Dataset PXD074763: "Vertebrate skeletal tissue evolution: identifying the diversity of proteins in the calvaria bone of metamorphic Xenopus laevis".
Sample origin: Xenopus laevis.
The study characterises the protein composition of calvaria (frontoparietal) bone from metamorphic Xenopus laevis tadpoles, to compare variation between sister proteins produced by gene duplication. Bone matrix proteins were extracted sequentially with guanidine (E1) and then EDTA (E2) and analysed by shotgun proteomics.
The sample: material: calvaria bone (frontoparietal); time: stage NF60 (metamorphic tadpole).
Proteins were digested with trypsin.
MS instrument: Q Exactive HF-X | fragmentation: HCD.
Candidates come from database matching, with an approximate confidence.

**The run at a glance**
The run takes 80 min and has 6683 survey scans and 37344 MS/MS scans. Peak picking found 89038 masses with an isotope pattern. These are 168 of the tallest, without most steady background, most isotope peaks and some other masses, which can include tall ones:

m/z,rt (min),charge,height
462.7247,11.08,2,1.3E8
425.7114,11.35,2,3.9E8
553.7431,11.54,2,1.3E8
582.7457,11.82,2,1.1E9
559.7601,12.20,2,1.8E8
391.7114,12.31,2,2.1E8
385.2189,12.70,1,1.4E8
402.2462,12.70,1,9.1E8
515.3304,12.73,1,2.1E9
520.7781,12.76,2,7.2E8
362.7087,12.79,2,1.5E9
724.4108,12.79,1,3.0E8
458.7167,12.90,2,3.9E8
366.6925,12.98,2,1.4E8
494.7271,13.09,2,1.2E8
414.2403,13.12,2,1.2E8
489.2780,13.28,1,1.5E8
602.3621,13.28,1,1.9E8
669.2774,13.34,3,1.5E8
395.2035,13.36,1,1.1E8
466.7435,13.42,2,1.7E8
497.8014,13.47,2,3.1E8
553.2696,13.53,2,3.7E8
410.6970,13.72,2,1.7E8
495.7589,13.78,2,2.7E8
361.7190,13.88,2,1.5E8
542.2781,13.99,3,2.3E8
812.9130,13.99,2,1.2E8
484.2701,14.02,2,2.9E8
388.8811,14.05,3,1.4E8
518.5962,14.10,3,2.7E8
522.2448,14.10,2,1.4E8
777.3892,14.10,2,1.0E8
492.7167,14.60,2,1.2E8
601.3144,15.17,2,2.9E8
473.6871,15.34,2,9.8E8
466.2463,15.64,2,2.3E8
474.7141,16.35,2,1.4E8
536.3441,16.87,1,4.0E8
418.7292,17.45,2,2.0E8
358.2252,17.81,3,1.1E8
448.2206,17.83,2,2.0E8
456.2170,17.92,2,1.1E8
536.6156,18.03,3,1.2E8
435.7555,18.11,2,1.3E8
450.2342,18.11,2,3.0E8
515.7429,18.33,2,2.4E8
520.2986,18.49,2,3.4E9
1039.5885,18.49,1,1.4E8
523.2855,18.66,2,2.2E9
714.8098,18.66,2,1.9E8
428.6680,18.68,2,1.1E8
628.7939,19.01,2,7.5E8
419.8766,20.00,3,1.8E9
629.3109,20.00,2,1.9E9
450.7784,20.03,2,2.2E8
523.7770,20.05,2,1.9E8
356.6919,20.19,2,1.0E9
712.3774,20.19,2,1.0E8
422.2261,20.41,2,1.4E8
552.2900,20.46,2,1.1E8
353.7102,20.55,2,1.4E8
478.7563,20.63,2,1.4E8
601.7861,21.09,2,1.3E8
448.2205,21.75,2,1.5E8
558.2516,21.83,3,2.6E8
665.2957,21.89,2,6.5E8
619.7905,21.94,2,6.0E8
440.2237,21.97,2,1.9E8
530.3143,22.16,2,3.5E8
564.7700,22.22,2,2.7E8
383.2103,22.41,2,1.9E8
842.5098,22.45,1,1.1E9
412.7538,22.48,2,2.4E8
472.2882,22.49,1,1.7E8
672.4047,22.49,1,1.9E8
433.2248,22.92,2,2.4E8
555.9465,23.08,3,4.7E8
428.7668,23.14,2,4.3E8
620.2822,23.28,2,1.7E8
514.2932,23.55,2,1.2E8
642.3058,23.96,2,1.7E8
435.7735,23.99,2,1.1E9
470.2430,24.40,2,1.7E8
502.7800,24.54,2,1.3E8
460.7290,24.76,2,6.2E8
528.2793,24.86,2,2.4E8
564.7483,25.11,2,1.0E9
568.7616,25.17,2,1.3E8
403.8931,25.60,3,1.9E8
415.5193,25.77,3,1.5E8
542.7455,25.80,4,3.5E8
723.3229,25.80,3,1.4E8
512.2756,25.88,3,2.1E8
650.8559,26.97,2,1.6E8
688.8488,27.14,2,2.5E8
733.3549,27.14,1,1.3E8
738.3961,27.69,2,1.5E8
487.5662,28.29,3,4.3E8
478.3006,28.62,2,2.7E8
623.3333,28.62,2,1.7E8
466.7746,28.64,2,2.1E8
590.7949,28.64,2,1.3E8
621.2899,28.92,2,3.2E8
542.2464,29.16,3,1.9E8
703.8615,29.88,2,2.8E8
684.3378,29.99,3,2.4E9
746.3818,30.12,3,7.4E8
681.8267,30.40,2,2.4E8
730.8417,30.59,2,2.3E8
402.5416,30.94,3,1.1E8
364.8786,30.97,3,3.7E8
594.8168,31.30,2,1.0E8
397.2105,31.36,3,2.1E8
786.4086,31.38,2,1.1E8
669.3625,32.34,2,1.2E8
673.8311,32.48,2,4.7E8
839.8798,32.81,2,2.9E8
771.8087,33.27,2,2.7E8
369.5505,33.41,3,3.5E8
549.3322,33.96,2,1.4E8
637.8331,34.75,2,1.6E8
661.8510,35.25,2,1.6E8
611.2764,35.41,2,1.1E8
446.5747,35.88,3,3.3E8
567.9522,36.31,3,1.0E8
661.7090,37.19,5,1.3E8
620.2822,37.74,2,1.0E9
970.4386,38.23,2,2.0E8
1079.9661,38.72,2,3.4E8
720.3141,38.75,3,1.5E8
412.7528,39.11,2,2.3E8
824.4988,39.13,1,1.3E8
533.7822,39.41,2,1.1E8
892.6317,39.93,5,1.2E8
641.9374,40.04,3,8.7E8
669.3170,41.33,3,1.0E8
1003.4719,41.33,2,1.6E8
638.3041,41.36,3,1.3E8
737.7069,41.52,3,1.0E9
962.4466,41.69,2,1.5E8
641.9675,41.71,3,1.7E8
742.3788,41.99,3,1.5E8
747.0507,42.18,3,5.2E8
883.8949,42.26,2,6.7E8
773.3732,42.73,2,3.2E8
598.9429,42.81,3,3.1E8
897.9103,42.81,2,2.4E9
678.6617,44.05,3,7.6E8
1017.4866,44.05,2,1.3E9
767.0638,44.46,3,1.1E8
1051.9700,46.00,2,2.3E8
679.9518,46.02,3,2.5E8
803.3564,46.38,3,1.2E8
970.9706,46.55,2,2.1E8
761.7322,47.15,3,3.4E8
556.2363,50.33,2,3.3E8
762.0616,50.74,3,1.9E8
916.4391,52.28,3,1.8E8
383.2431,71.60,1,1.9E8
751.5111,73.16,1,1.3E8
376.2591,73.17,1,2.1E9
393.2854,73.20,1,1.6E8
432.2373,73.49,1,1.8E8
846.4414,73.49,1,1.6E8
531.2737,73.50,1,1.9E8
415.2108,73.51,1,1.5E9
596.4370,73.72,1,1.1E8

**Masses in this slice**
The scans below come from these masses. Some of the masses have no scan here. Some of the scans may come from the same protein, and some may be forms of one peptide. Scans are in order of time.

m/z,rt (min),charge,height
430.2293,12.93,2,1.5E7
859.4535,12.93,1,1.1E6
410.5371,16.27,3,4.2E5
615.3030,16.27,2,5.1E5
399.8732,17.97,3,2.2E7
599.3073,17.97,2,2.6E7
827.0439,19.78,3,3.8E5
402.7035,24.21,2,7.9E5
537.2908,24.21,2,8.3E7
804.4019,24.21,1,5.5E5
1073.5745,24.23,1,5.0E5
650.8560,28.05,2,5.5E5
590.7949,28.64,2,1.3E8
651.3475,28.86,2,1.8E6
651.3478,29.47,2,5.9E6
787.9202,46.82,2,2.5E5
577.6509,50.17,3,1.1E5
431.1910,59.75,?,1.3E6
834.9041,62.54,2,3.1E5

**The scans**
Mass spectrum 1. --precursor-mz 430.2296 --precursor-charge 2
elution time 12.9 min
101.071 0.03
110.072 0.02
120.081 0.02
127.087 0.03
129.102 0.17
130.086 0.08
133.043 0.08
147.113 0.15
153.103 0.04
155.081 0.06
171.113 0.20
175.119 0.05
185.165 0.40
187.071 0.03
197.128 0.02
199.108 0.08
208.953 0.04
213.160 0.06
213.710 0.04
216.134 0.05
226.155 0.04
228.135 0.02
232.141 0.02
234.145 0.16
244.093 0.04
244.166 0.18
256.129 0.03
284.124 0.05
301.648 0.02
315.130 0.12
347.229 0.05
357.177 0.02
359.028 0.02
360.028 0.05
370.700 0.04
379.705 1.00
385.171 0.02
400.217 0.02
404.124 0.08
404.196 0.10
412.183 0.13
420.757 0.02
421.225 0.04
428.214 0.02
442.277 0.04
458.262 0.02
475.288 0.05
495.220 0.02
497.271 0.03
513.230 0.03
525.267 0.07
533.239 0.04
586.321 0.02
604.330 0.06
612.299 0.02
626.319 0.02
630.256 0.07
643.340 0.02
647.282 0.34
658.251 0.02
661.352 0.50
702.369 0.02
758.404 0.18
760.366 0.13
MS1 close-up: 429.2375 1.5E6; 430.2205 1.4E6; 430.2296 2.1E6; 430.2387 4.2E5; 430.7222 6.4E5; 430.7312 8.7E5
Sequence: TPGEQISK, 99%
Peak labels: imm Q 101.071; PG-28 internal 127.087; y1-18 129.102; y1-17 130.086; y1 147.113; PG internal 155.081; a2 171.113; GE internal 187.071; b2 199.108; y2-18 216.134; a3 228.135; y2 234.145; b3 256.129; PGE internal 284.124; GEQ internal 315.130; y3 347.229; a4 357.177; y7-18(2+) 370.700; y7(2+) 379.705; b4 385.171; PGEQ internal 412.183; precursor-18(2+) 421.225; GEQI internal 428.214; y4-17 458.262; y4 475.288; b5-18 495.220; b5 513.230; PGEQI internal 525.267; y5-18 586.321; y5 604.330; PGEQIS internal 612.299; b6 626.319; y6-18 643.340; y6 661.352; y7 758.404

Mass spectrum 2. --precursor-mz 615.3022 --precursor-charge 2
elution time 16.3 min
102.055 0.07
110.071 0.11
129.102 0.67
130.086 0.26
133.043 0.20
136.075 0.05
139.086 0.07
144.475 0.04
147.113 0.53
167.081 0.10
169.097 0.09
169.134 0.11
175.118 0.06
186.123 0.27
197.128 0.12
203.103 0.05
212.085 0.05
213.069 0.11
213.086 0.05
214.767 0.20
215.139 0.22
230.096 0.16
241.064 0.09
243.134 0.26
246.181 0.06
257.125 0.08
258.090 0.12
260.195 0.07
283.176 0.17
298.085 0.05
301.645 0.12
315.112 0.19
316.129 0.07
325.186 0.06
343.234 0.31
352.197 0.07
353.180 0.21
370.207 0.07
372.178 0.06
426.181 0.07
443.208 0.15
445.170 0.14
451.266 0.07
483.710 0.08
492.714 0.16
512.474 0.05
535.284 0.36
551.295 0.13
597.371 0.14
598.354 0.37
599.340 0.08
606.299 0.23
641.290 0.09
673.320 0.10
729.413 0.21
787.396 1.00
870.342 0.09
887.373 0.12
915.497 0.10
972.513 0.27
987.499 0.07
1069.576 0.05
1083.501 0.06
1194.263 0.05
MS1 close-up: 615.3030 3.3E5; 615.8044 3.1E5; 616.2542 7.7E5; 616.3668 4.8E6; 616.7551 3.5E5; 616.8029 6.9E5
Sequence: C[Carbamidomethyl]PGKPW[Dioxidation]EPVK, 85%
Peak labels: imm E 102.055; y1-18 129.102; y1-17 130.086; a1 133.043; y1 147.113; PV-28 internal 169.134; GK internal 186.123; PV internal 197.128; a2 230.096; y2 246.181; b2 258.090; PGK internal 283.176; b3 315.112; PW[Dioxidation] internal 316.129; y3 343.234; b4-17 426.181; b4 443.208; PW[Dioxidation]E internal 445.170; b8-18(2+) 483.710; b8(2+) 492.714; y9(2+) 535.284; precursor-18(2+) 606.299; PW[Dioxidation]EPV internal 641.290; y5-17 673.320; y6 787.396; b7-17 870.342; b7 887.373; y7 915.497; y8 972.513; y9 1069.576; b9 1083.501

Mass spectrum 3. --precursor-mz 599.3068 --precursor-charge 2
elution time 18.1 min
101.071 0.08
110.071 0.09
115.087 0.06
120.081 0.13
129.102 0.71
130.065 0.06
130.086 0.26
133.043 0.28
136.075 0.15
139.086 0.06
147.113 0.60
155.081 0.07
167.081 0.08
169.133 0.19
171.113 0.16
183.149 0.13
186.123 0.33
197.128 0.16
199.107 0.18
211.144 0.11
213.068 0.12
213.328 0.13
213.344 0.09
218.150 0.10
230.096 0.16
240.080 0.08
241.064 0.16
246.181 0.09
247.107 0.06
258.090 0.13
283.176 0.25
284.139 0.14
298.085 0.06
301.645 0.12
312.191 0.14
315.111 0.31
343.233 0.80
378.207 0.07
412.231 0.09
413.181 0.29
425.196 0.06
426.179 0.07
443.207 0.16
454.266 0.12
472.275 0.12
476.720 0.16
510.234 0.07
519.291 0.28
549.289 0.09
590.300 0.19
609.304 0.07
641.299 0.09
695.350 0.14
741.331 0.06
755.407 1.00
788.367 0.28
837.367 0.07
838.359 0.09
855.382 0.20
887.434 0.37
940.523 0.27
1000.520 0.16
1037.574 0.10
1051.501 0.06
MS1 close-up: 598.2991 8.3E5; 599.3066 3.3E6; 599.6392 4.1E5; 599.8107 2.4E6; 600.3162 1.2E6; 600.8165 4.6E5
Against scan 2, the neutral mass is about 31.99 Da lighter. Shared peaks include scan 2's b2, b3, b4, y1, y2 and y3. Moved by the same mass, divided by the ion's charge: that scan's b7 to 855.382, b8(2+) to 476.720, b9 to 1051.501, y6 to 755.407, y8 to 940.523.
Sequence: C[Carbamidomethyl]PGKPWEPVK, 99%
Peak labels: y1-18 129.102; y1-17 130.086; a1 133.043; y1 147.113; PG internal 155.081; PV-28 internal 169.133; GK internal 186.123; PV internal 197.128; a2 230.096; b2-18 240.080; y2 246.181; b2 258.090; PGK internal 283.176; PW internal 284.139; b3 315.111; y3 343.233; y6(2+) 378.207; KPW internal 412.231; PWE internal 413.181; b4-18 425.196; b4-17 426.179; b4 443.207; y4-18 454.266; y4 472.275; b8(2+) 476.720; PWEP internal 510.234; y9(2+) 519.291; precursor-18(2+) 590.300; PWEPV internal 609.304; PGKPWE internal 695.350; y6 755.407; b7-18 837.367; b7-17 838.359; b7 855.382; y8 940.523; y9 1037.574; b9 1051.501

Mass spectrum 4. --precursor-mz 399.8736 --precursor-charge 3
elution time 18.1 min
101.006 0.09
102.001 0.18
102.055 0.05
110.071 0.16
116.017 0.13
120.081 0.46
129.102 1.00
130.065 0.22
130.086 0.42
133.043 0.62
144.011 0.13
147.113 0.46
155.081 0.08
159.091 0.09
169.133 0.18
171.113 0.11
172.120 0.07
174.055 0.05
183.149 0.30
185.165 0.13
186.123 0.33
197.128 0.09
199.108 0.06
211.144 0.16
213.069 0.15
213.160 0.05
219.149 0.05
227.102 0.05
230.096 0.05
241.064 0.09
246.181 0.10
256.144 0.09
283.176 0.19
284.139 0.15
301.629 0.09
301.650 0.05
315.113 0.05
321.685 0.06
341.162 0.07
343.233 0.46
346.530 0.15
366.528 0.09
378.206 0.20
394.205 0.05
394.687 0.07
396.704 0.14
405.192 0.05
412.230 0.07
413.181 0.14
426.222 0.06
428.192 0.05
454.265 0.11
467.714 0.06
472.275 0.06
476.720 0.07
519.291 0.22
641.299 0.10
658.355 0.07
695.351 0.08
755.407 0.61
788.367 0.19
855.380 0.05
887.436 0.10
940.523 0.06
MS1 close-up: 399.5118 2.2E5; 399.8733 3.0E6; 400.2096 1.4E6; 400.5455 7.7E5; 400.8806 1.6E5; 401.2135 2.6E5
Same neutral mass as scan 3, in a different charge state and at about the same time. The peaks in common include scan 3's y1, y2, y3, y4, y6, y6(2+), y8 and y9(2+).
Sequence: C[Carbamidomethyl]PGKPWEPVK, 99%
Peak labels: imm E 102.055; y1-18 129.102; y1-17 130.086; a1 133.043; y1 147.113; imm W 159.091; y3(2+) 172.120; a2 230.096; y2 246.181; PGK internal 283.176; b3 315.113; y3 343.233; y9(3+) 346.530; y6(2+) 378.206; KPW internal 412.230; PWE internal 413.181; b7(2+) 428.192; y4-18 454.265; b8-18(2+) 467.714; y4 472.275; b8(2+) 476.720; y9(2+) 519.291; y5 658.355; PGKPWE internal 695.351; y6 755.407; b7 855.380; y8 940.523

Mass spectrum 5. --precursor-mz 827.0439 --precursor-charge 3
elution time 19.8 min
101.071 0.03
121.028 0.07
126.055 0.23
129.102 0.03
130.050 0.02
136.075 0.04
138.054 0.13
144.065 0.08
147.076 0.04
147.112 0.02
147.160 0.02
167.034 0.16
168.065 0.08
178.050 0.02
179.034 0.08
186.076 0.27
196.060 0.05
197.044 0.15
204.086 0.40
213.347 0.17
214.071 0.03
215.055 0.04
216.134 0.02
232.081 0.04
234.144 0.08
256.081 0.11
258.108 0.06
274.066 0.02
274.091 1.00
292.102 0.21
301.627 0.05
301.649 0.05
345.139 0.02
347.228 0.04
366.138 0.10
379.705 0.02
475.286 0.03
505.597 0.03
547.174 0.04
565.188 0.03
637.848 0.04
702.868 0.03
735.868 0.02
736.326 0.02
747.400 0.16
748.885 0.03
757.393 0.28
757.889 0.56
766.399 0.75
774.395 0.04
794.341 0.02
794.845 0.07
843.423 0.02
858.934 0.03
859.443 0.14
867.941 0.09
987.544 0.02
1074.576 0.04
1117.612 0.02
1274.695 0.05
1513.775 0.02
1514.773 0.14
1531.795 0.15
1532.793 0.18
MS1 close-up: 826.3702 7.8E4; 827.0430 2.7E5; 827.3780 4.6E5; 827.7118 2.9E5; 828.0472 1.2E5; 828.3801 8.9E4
Sequence: QESLSKTPGEQISK + O-linked sugar of composition HexNAc1Hex1NeuAc2 (+947.323 Da) (site open), 90%
Peak labels: a1 101.071; y1-18 129.102; ox HexNAc fragment 138.054; ox HexNAc fragment 144.065; y1 147.112; ox HexNAc-2H2O 168.065; ox HexNAc-H2O 186.076; ox HexNAc 204.086; y2-18 216.134; y2 234.144; b2 258.108; ox NeuAc-H2O 274.091; ox NeuAc 292.102; b3 345.139; y3 347.228; ox HexHexNAc 366.138; y7(2+) 379.705; y4 475.286; y12(2+) 637.848; Y0(2+) 766.399; b7 774.395; y8 859.443; Y1(2+) 867.941; y9 987.544; y10 1074.576; y12 1274.695; Y0 1531.795; Y0+i 1532.793

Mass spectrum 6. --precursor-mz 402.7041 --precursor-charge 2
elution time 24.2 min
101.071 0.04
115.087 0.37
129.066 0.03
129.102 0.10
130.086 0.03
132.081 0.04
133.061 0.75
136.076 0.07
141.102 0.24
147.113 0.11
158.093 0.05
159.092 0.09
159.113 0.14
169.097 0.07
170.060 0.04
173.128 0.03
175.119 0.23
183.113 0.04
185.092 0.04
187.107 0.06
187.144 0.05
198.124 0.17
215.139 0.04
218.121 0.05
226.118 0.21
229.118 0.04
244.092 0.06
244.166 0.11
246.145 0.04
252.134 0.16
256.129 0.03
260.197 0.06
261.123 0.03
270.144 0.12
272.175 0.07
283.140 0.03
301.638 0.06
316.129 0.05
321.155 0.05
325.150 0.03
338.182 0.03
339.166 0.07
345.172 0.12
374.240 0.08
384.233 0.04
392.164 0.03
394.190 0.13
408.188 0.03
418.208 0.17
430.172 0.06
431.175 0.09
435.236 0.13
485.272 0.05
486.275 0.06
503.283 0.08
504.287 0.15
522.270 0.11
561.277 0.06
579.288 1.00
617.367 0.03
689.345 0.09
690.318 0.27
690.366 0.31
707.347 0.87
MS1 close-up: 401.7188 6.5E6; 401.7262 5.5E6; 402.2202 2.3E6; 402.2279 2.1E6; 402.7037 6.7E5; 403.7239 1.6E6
Sequence: PQGSPYR, 99%
Peak labels: imm Q 101.071; imm Y 136.076; y1-17 158.093; y1 175.119; SP internal 185.092; a2 198.124; b2 226.118; PY internal 261.123; b3 283.140; y2-17 321.155; y2 338.182; y6-18(2+) 345.172; precursor-17(2+) 394.190; y3-17 418.208; y3 435.236; y4 522.270; y5-18 561.277; y5 579.288; y6-17 690.318; y6 707.347

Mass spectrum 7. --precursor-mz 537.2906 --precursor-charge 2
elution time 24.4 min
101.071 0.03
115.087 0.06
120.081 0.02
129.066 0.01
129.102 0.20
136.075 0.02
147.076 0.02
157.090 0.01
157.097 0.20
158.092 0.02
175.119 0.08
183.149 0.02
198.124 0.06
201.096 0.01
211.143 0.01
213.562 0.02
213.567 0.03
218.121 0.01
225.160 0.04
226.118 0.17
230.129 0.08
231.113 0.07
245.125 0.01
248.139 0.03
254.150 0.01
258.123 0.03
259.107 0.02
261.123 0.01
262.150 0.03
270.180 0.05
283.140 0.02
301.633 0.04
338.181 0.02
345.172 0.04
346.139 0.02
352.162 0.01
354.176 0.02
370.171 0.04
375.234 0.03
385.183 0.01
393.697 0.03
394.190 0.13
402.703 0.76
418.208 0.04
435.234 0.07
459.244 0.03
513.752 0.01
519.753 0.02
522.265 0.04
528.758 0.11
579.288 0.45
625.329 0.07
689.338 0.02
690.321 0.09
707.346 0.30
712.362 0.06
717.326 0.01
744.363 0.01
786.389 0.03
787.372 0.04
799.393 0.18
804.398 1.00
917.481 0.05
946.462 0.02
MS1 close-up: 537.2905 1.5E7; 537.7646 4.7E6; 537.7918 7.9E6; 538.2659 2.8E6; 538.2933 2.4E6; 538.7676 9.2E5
Compared with scan 6, the neutral mass is about 269.17 Da heavier. The two peak together, so the shorter may have broken off the longer in the ion source. The peaks in common include scan 6's y1, y2, y3, y4, y5 and y6.
Sequence: GVLPQGSPYR, 99%
Peak labels: imm Q 101.071; a2 129.102; imm Y 136.075; b2 157.097; y1-17 158.092; y1 175.119; LP-28 internal 183.149; PQ-28 internal 198.124; LP internal 211.143; PQ internal 226.118; PY internal 261.123; b3 270.180; PQG internal 283.140; y2 338.181; y6-18(2+) 345.172; y6(2+) 354.176; PQGS internal 370.171; y7-18(2+) 393.697; y7-17(2+) 394.190; y7(2+) 402.703; y3-17 418.208; y3 435.234; y8(2+) 459.244; y4 522.265; y5 579.288; y6-18 689.338; y6-17 690.321; y6 707.346; y7-18 786.389; y7-17 787.372; y7 804.398; y8 917.481
Further peaks fit a co-eluting peptide: QFSSSYLSR, 2+, precursor 537.76. Ions: y2 262.150; y3 375.234; y5 625.329; y6 712.362; y7 799.393; y8 946.462

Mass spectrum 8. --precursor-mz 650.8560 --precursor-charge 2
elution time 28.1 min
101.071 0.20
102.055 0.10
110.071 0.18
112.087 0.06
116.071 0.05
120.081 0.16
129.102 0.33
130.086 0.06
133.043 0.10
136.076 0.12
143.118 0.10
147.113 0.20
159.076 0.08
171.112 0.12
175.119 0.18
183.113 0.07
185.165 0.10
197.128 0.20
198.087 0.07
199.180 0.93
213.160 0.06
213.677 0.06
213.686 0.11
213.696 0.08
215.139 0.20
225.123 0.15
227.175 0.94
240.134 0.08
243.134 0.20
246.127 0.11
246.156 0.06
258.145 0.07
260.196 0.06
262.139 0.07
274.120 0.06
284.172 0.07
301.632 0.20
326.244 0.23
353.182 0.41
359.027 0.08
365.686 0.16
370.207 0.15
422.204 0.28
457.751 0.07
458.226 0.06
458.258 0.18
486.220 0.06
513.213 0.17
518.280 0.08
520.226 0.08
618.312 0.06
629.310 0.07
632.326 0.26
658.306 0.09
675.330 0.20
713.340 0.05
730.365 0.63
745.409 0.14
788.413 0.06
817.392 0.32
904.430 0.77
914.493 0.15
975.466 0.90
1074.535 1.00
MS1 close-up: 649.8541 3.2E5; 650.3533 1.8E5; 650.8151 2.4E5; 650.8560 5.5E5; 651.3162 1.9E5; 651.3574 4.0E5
Sequence: IIVASSPIC[Carbamidomethyl]NAR, 99%
Peak labels: imm R-17 112.087; imm C(cam) 133.043; VA-28 internal 143.118; AS internal 159.076; VA internal 171.112; y1 175.119; IV-28 internal 185.165; a2 199.180; IV internal 213.160; b2 227.175; VAS-18 internal 240.134; IC[Carbamidomethyl]-28 internal 246.127; y2 246.156; VAS internal 258.145; IC[Carbamidomethyl] internal 274.120; b3 326.244; y6(2+) 365.686; y4 520.226; y6-17 713.340; y6 730.365; y7 817.392; y8 904.430; y9 975.466; y10 1074.535

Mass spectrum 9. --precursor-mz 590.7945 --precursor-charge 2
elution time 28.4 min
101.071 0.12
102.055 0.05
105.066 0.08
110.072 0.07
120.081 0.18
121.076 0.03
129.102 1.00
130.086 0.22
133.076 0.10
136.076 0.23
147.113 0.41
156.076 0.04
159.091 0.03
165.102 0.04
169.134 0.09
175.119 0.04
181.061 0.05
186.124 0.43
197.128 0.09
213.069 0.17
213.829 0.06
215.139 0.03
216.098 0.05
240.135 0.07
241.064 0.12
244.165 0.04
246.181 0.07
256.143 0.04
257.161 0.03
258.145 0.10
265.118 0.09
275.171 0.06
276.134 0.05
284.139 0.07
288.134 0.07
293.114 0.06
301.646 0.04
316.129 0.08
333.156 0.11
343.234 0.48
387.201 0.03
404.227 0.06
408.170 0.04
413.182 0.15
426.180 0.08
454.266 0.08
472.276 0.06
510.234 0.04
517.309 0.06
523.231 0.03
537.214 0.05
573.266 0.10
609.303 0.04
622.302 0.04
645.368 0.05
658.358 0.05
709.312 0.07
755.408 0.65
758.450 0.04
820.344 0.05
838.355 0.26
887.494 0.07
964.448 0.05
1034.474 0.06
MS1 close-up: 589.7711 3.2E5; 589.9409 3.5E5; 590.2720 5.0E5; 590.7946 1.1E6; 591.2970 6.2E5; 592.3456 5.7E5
Relative to scan 4, this peptide measures about 17.02 Da lighter. The peaks in common include scan 4's y1, y2, y3, y4, y5 and y6. Shifted by that mass: scan 4's b7 to 838.355.
Sequence: C[Pyro-carbamidomethyl]PGKPWEPVK, 75%
Peak labels: imm E 102.055; y1-18 129.102; y1-17 130.086; y1 147.113; imm W 159.091; a2 213.069; b2 241.064; y2 246.181; y3 343.234; b4-18 408.170; PWE internal 413.182; b4 426.180; y4-18 454.266; y4 472.276; PWEP internal 510.234; b5 523.231; PWEPV internal 609.303; y5 658.358; b6 709.312; y6 755.408; b7-18 820.344; b7 838.355; b9 1034.474

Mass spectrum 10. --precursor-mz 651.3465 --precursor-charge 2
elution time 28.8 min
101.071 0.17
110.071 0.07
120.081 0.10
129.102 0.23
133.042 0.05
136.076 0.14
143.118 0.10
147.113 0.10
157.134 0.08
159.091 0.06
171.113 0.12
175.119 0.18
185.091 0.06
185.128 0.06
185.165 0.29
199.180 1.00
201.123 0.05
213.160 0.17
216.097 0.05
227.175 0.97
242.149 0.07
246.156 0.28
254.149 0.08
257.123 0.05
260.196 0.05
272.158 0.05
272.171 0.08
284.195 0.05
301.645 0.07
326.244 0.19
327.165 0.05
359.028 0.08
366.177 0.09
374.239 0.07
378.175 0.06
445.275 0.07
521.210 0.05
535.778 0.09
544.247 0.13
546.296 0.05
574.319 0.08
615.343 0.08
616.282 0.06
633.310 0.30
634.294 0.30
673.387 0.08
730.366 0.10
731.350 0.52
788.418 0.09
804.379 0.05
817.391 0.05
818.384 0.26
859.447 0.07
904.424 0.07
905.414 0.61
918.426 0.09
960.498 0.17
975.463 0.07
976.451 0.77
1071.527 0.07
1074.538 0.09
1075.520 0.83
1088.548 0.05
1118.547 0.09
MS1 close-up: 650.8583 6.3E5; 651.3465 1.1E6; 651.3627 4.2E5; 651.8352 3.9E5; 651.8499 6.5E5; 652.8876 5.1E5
Relative to scan 8, this peptide measures about 0.98 Da heavier. The peaks in common include that scan's b2, b3, y1 and y2. Shifted by that mass, divided by the ion's charge: that scan's y4 to 521.210, y6 to 731.350, y6(2+) to 366.177, y7 to 818.384, y8 to 905.414.
Sequence: IIVASSPIC[Carbamidomethyl]N[Deamidated]AR, 99%
Peak labels: imm C(cam) 133.042; VA-28 internal 143.118; VA internal 171.113; y1 175.119; SP internal 185.091; IV-28 internal 185.165; a2 199.180; IV internal 213.160; b2 227.175; y2 246.156; IVA internal 284.195; b3 326.244; y6(2+) 366.177; y4 521.210; y5 634.294; y6 731.350; y7 818.384; y8 905.414; y9 976.451; y10 1075.520

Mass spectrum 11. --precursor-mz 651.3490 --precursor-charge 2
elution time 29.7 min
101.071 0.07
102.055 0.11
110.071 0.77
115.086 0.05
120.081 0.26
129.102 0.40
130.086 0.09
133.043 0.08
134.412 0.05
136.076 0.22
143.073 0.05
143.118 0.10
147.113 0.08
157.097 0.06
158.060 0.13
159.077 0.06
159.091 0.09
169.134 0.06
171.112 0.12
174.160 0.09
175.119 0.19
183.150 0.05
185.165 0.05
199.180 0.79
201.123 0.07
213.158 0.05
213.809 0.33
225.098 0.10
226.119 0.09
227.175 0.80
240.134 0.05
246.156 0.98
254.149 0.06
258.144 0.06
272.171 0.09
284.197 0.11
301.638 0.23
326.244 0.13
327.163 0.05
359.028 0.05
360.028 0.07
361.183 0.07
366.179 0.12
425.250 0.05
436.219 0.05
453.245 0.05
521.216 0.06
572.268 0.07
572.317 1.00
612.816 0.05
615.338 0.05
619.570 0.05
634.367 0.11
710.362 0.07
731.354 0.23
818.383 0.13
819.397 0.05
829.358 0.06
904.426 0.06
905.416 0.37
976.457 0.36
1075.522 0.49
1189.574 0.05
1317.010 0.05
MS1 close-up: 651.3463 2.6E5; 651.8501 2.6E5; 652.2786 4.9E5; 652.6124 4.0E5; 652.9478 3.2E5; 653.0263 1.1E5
The same precursor as scan 10. Shared peaks include scan 10's y2, y4, y6, y6(2+), y7, y8, y9 and y10.
Sequence: IIVASSPIC[Carbamidomethyl]N[Deamidated]AR, 99%
Peak labels: imm C(cam) 133.043; VA-28 internal 143.118; AS internal 159.077; VA internal 171.112; y1 175.119; IV-28 internal 185.165; a2 199.180; IV internal 213.158; b2 227.175; VAS-18 internal 240.134; y2 246.156; VAS internal 258.144; IVA internal 284.197; b3 326.244; y3 361.183; y6(2+) 366.179; y4 521.216; y6 731.354; y7 818.383; y8 905.416; y9 976.457; y10 1075.522

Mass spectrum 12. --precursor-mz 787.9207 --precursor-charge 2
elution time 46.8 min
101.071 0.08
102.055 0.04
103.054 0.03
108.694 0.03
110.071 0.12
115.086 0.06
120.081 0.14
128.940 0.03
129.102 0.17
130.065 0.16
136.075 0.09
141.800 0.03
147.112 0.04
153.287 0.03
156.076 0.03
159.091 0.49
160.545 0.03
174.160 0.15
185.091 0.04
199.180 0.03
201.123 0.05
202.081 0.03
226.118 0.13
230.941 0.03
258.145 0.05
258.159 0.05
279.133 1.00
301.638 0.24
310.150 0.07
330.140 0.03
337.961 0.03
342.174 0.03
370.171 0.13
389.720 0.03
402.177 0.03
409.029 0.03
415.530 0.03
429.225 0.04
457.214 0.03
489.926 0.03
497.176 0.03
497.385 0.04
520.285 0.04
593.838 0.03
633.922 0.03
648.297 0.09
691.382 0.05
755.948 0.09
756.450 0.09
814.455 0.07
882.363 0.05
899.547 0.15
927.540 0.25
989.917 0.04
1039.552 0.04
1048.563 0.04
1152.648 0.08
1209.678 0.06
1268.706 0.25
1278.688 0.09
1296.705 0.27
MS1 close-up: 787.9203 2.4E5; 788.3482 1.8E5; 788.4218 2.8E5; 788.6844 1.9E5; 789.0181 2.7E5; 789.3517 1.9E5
Sequence: GLSPFRGVLPQGSPY, 80%
Peak labels: imm Q 101.071; imm F 120.081; imm Y 136.075; b3 258.145; y2 279.133; PQGS internal 370.171; y6 648.297; b8 814.455; a9 899.547; b9 927.540; b11 1152.648; b12 1209.678; a13 1268.706; b13-18 1278.688; b13 1296.705

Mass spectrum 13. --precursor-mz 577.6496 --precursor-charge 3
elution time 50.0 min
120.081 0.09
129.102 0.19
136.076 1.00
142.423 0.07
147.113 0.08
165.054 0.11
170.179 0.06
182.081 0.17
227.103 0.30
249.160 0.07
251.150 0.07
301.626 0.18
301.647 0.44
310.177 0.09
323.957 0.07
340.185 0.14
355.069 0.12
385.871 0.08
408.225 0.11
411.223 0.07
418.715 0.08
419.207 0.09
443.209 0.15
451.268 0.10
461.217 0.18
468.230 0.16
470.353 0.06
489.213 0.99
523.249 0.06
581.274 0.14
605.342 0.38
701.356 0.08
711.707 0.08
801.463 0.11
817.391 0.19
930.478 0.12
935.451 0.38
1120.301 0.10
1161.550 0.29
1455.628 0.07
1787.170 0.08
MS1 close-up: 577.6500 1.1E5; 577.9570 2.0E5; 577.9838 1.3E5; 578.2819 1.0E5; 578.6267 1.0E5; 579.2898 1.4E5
Sequence: LHLSPGPVLGAMFTYK, 99%
Peak labels: imm F 120.081; y1-18 129.102; imm Y 136.076; y1 147.113; b2 251.150; y2 310.177; y3 411.223; b4 451.268; b6 605.342; b8 801.463; y7 817.391; y8 930.478

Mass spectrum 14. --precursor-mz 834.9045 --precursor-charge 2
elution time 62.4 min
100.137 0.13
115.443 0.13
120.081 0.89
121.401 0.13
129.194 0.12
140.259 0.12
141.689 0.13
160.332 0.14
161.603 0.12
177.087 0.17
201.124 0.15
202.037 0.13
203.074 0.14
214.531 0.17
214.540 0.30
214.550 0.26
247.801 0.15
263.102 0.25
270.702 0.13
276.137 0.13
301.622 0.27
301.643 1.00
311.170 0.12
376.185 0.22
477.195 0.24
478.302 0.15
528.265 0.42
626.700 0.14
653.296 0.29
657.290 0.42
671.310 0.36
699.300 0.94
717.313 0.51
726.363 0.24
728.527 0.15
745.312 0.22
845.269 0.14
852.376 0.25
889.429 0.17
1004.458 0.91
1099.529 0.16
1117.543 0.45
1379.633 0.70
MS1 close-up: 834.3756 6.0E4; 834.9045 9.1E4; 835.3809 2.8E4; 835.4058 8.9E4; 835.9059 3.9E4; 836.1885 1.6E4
Sequence: LPSTEPTYDLFDLAS, 98%
Peak labels: imm F 120.081; y2 177.087; DLF internal 376.185; PTYD internal 477.195; b5 528.265; b7 726.363; b8 889.429; b9 1004.458; b10-18 1099.529; b10 1117.543; b12 1379.633

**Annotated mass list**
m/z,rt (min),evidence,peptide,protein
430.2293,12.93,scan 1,TPGEQISK,kng1.S
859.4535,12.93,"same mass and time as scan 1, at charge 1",TPGEQISK,kng1.S
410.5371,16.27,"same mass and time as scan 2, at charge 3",C[Carbamidomethyl]PGKPW[Dioxidation]EPVK,kng1.S
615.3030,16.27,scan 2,C[Carbamidomethyl]PGKPW[Dioxidation]EPVK,kng1.S
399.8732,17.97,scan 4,C[Carbamidomethyl]PGKPWEPVK,kng1.S
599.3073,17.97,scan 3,C[Carbamidomethyl]PGKPWEPVK,kng1.S
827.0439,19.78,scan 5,"QESLSKTPGEQISK and O-linked sugar of composition HexNAc1Hex1NeuAc2 (+947.323 Da), position not fixed by the fragments",kng1.S
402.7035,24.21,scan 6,PQGSPYR,kng1.S
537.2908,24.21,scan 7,GVLPQGSPYR,kng1.S
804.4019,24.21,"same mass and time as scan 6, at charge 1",PQGSPYR,kng1.S
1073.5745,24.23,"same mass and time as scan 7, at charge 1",GVLPQGSPYR,kng1.S
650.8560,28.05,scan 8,IIVASSPIC[Carbamidomethyl]NAR,kng1.S
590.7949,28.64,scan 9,C[Pyro-carbamidomethyl]PGKPWEPVK (uncertain),"kng1.S, if the peptide is right"
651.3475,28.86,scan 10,IIVASSPIC[Carbamidomethyl]N[Deamidated]AR,kng1.S
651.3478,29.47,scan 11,IIVASSPIC[Carbamidomethyl]N[Deamidated]AR,kng1.S
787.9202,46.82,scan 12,GLSPFRGVLPQGSPY (uncertain),"kng1.S, if the peptide is right"
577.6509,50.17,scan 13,LHLSPGPVLGAMFTYK,kng1.S
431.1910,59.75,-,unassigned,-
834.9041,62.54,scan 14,LPSTEPTYDLFDLAS,kng1.S

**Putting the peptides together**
- Scans 1, 2, 3, 4, 5, 6, 7, 8, 10, 11, 13 and 14: 8 peptides of T-kininogen 1 isoform X1 (kng1.S, A0A8J1KTU5). These scans cover residues 353-364, 405-420, 427-436, 516-529 and 574-598 of its 633 residues. Scans 9 and 12 may belong here too.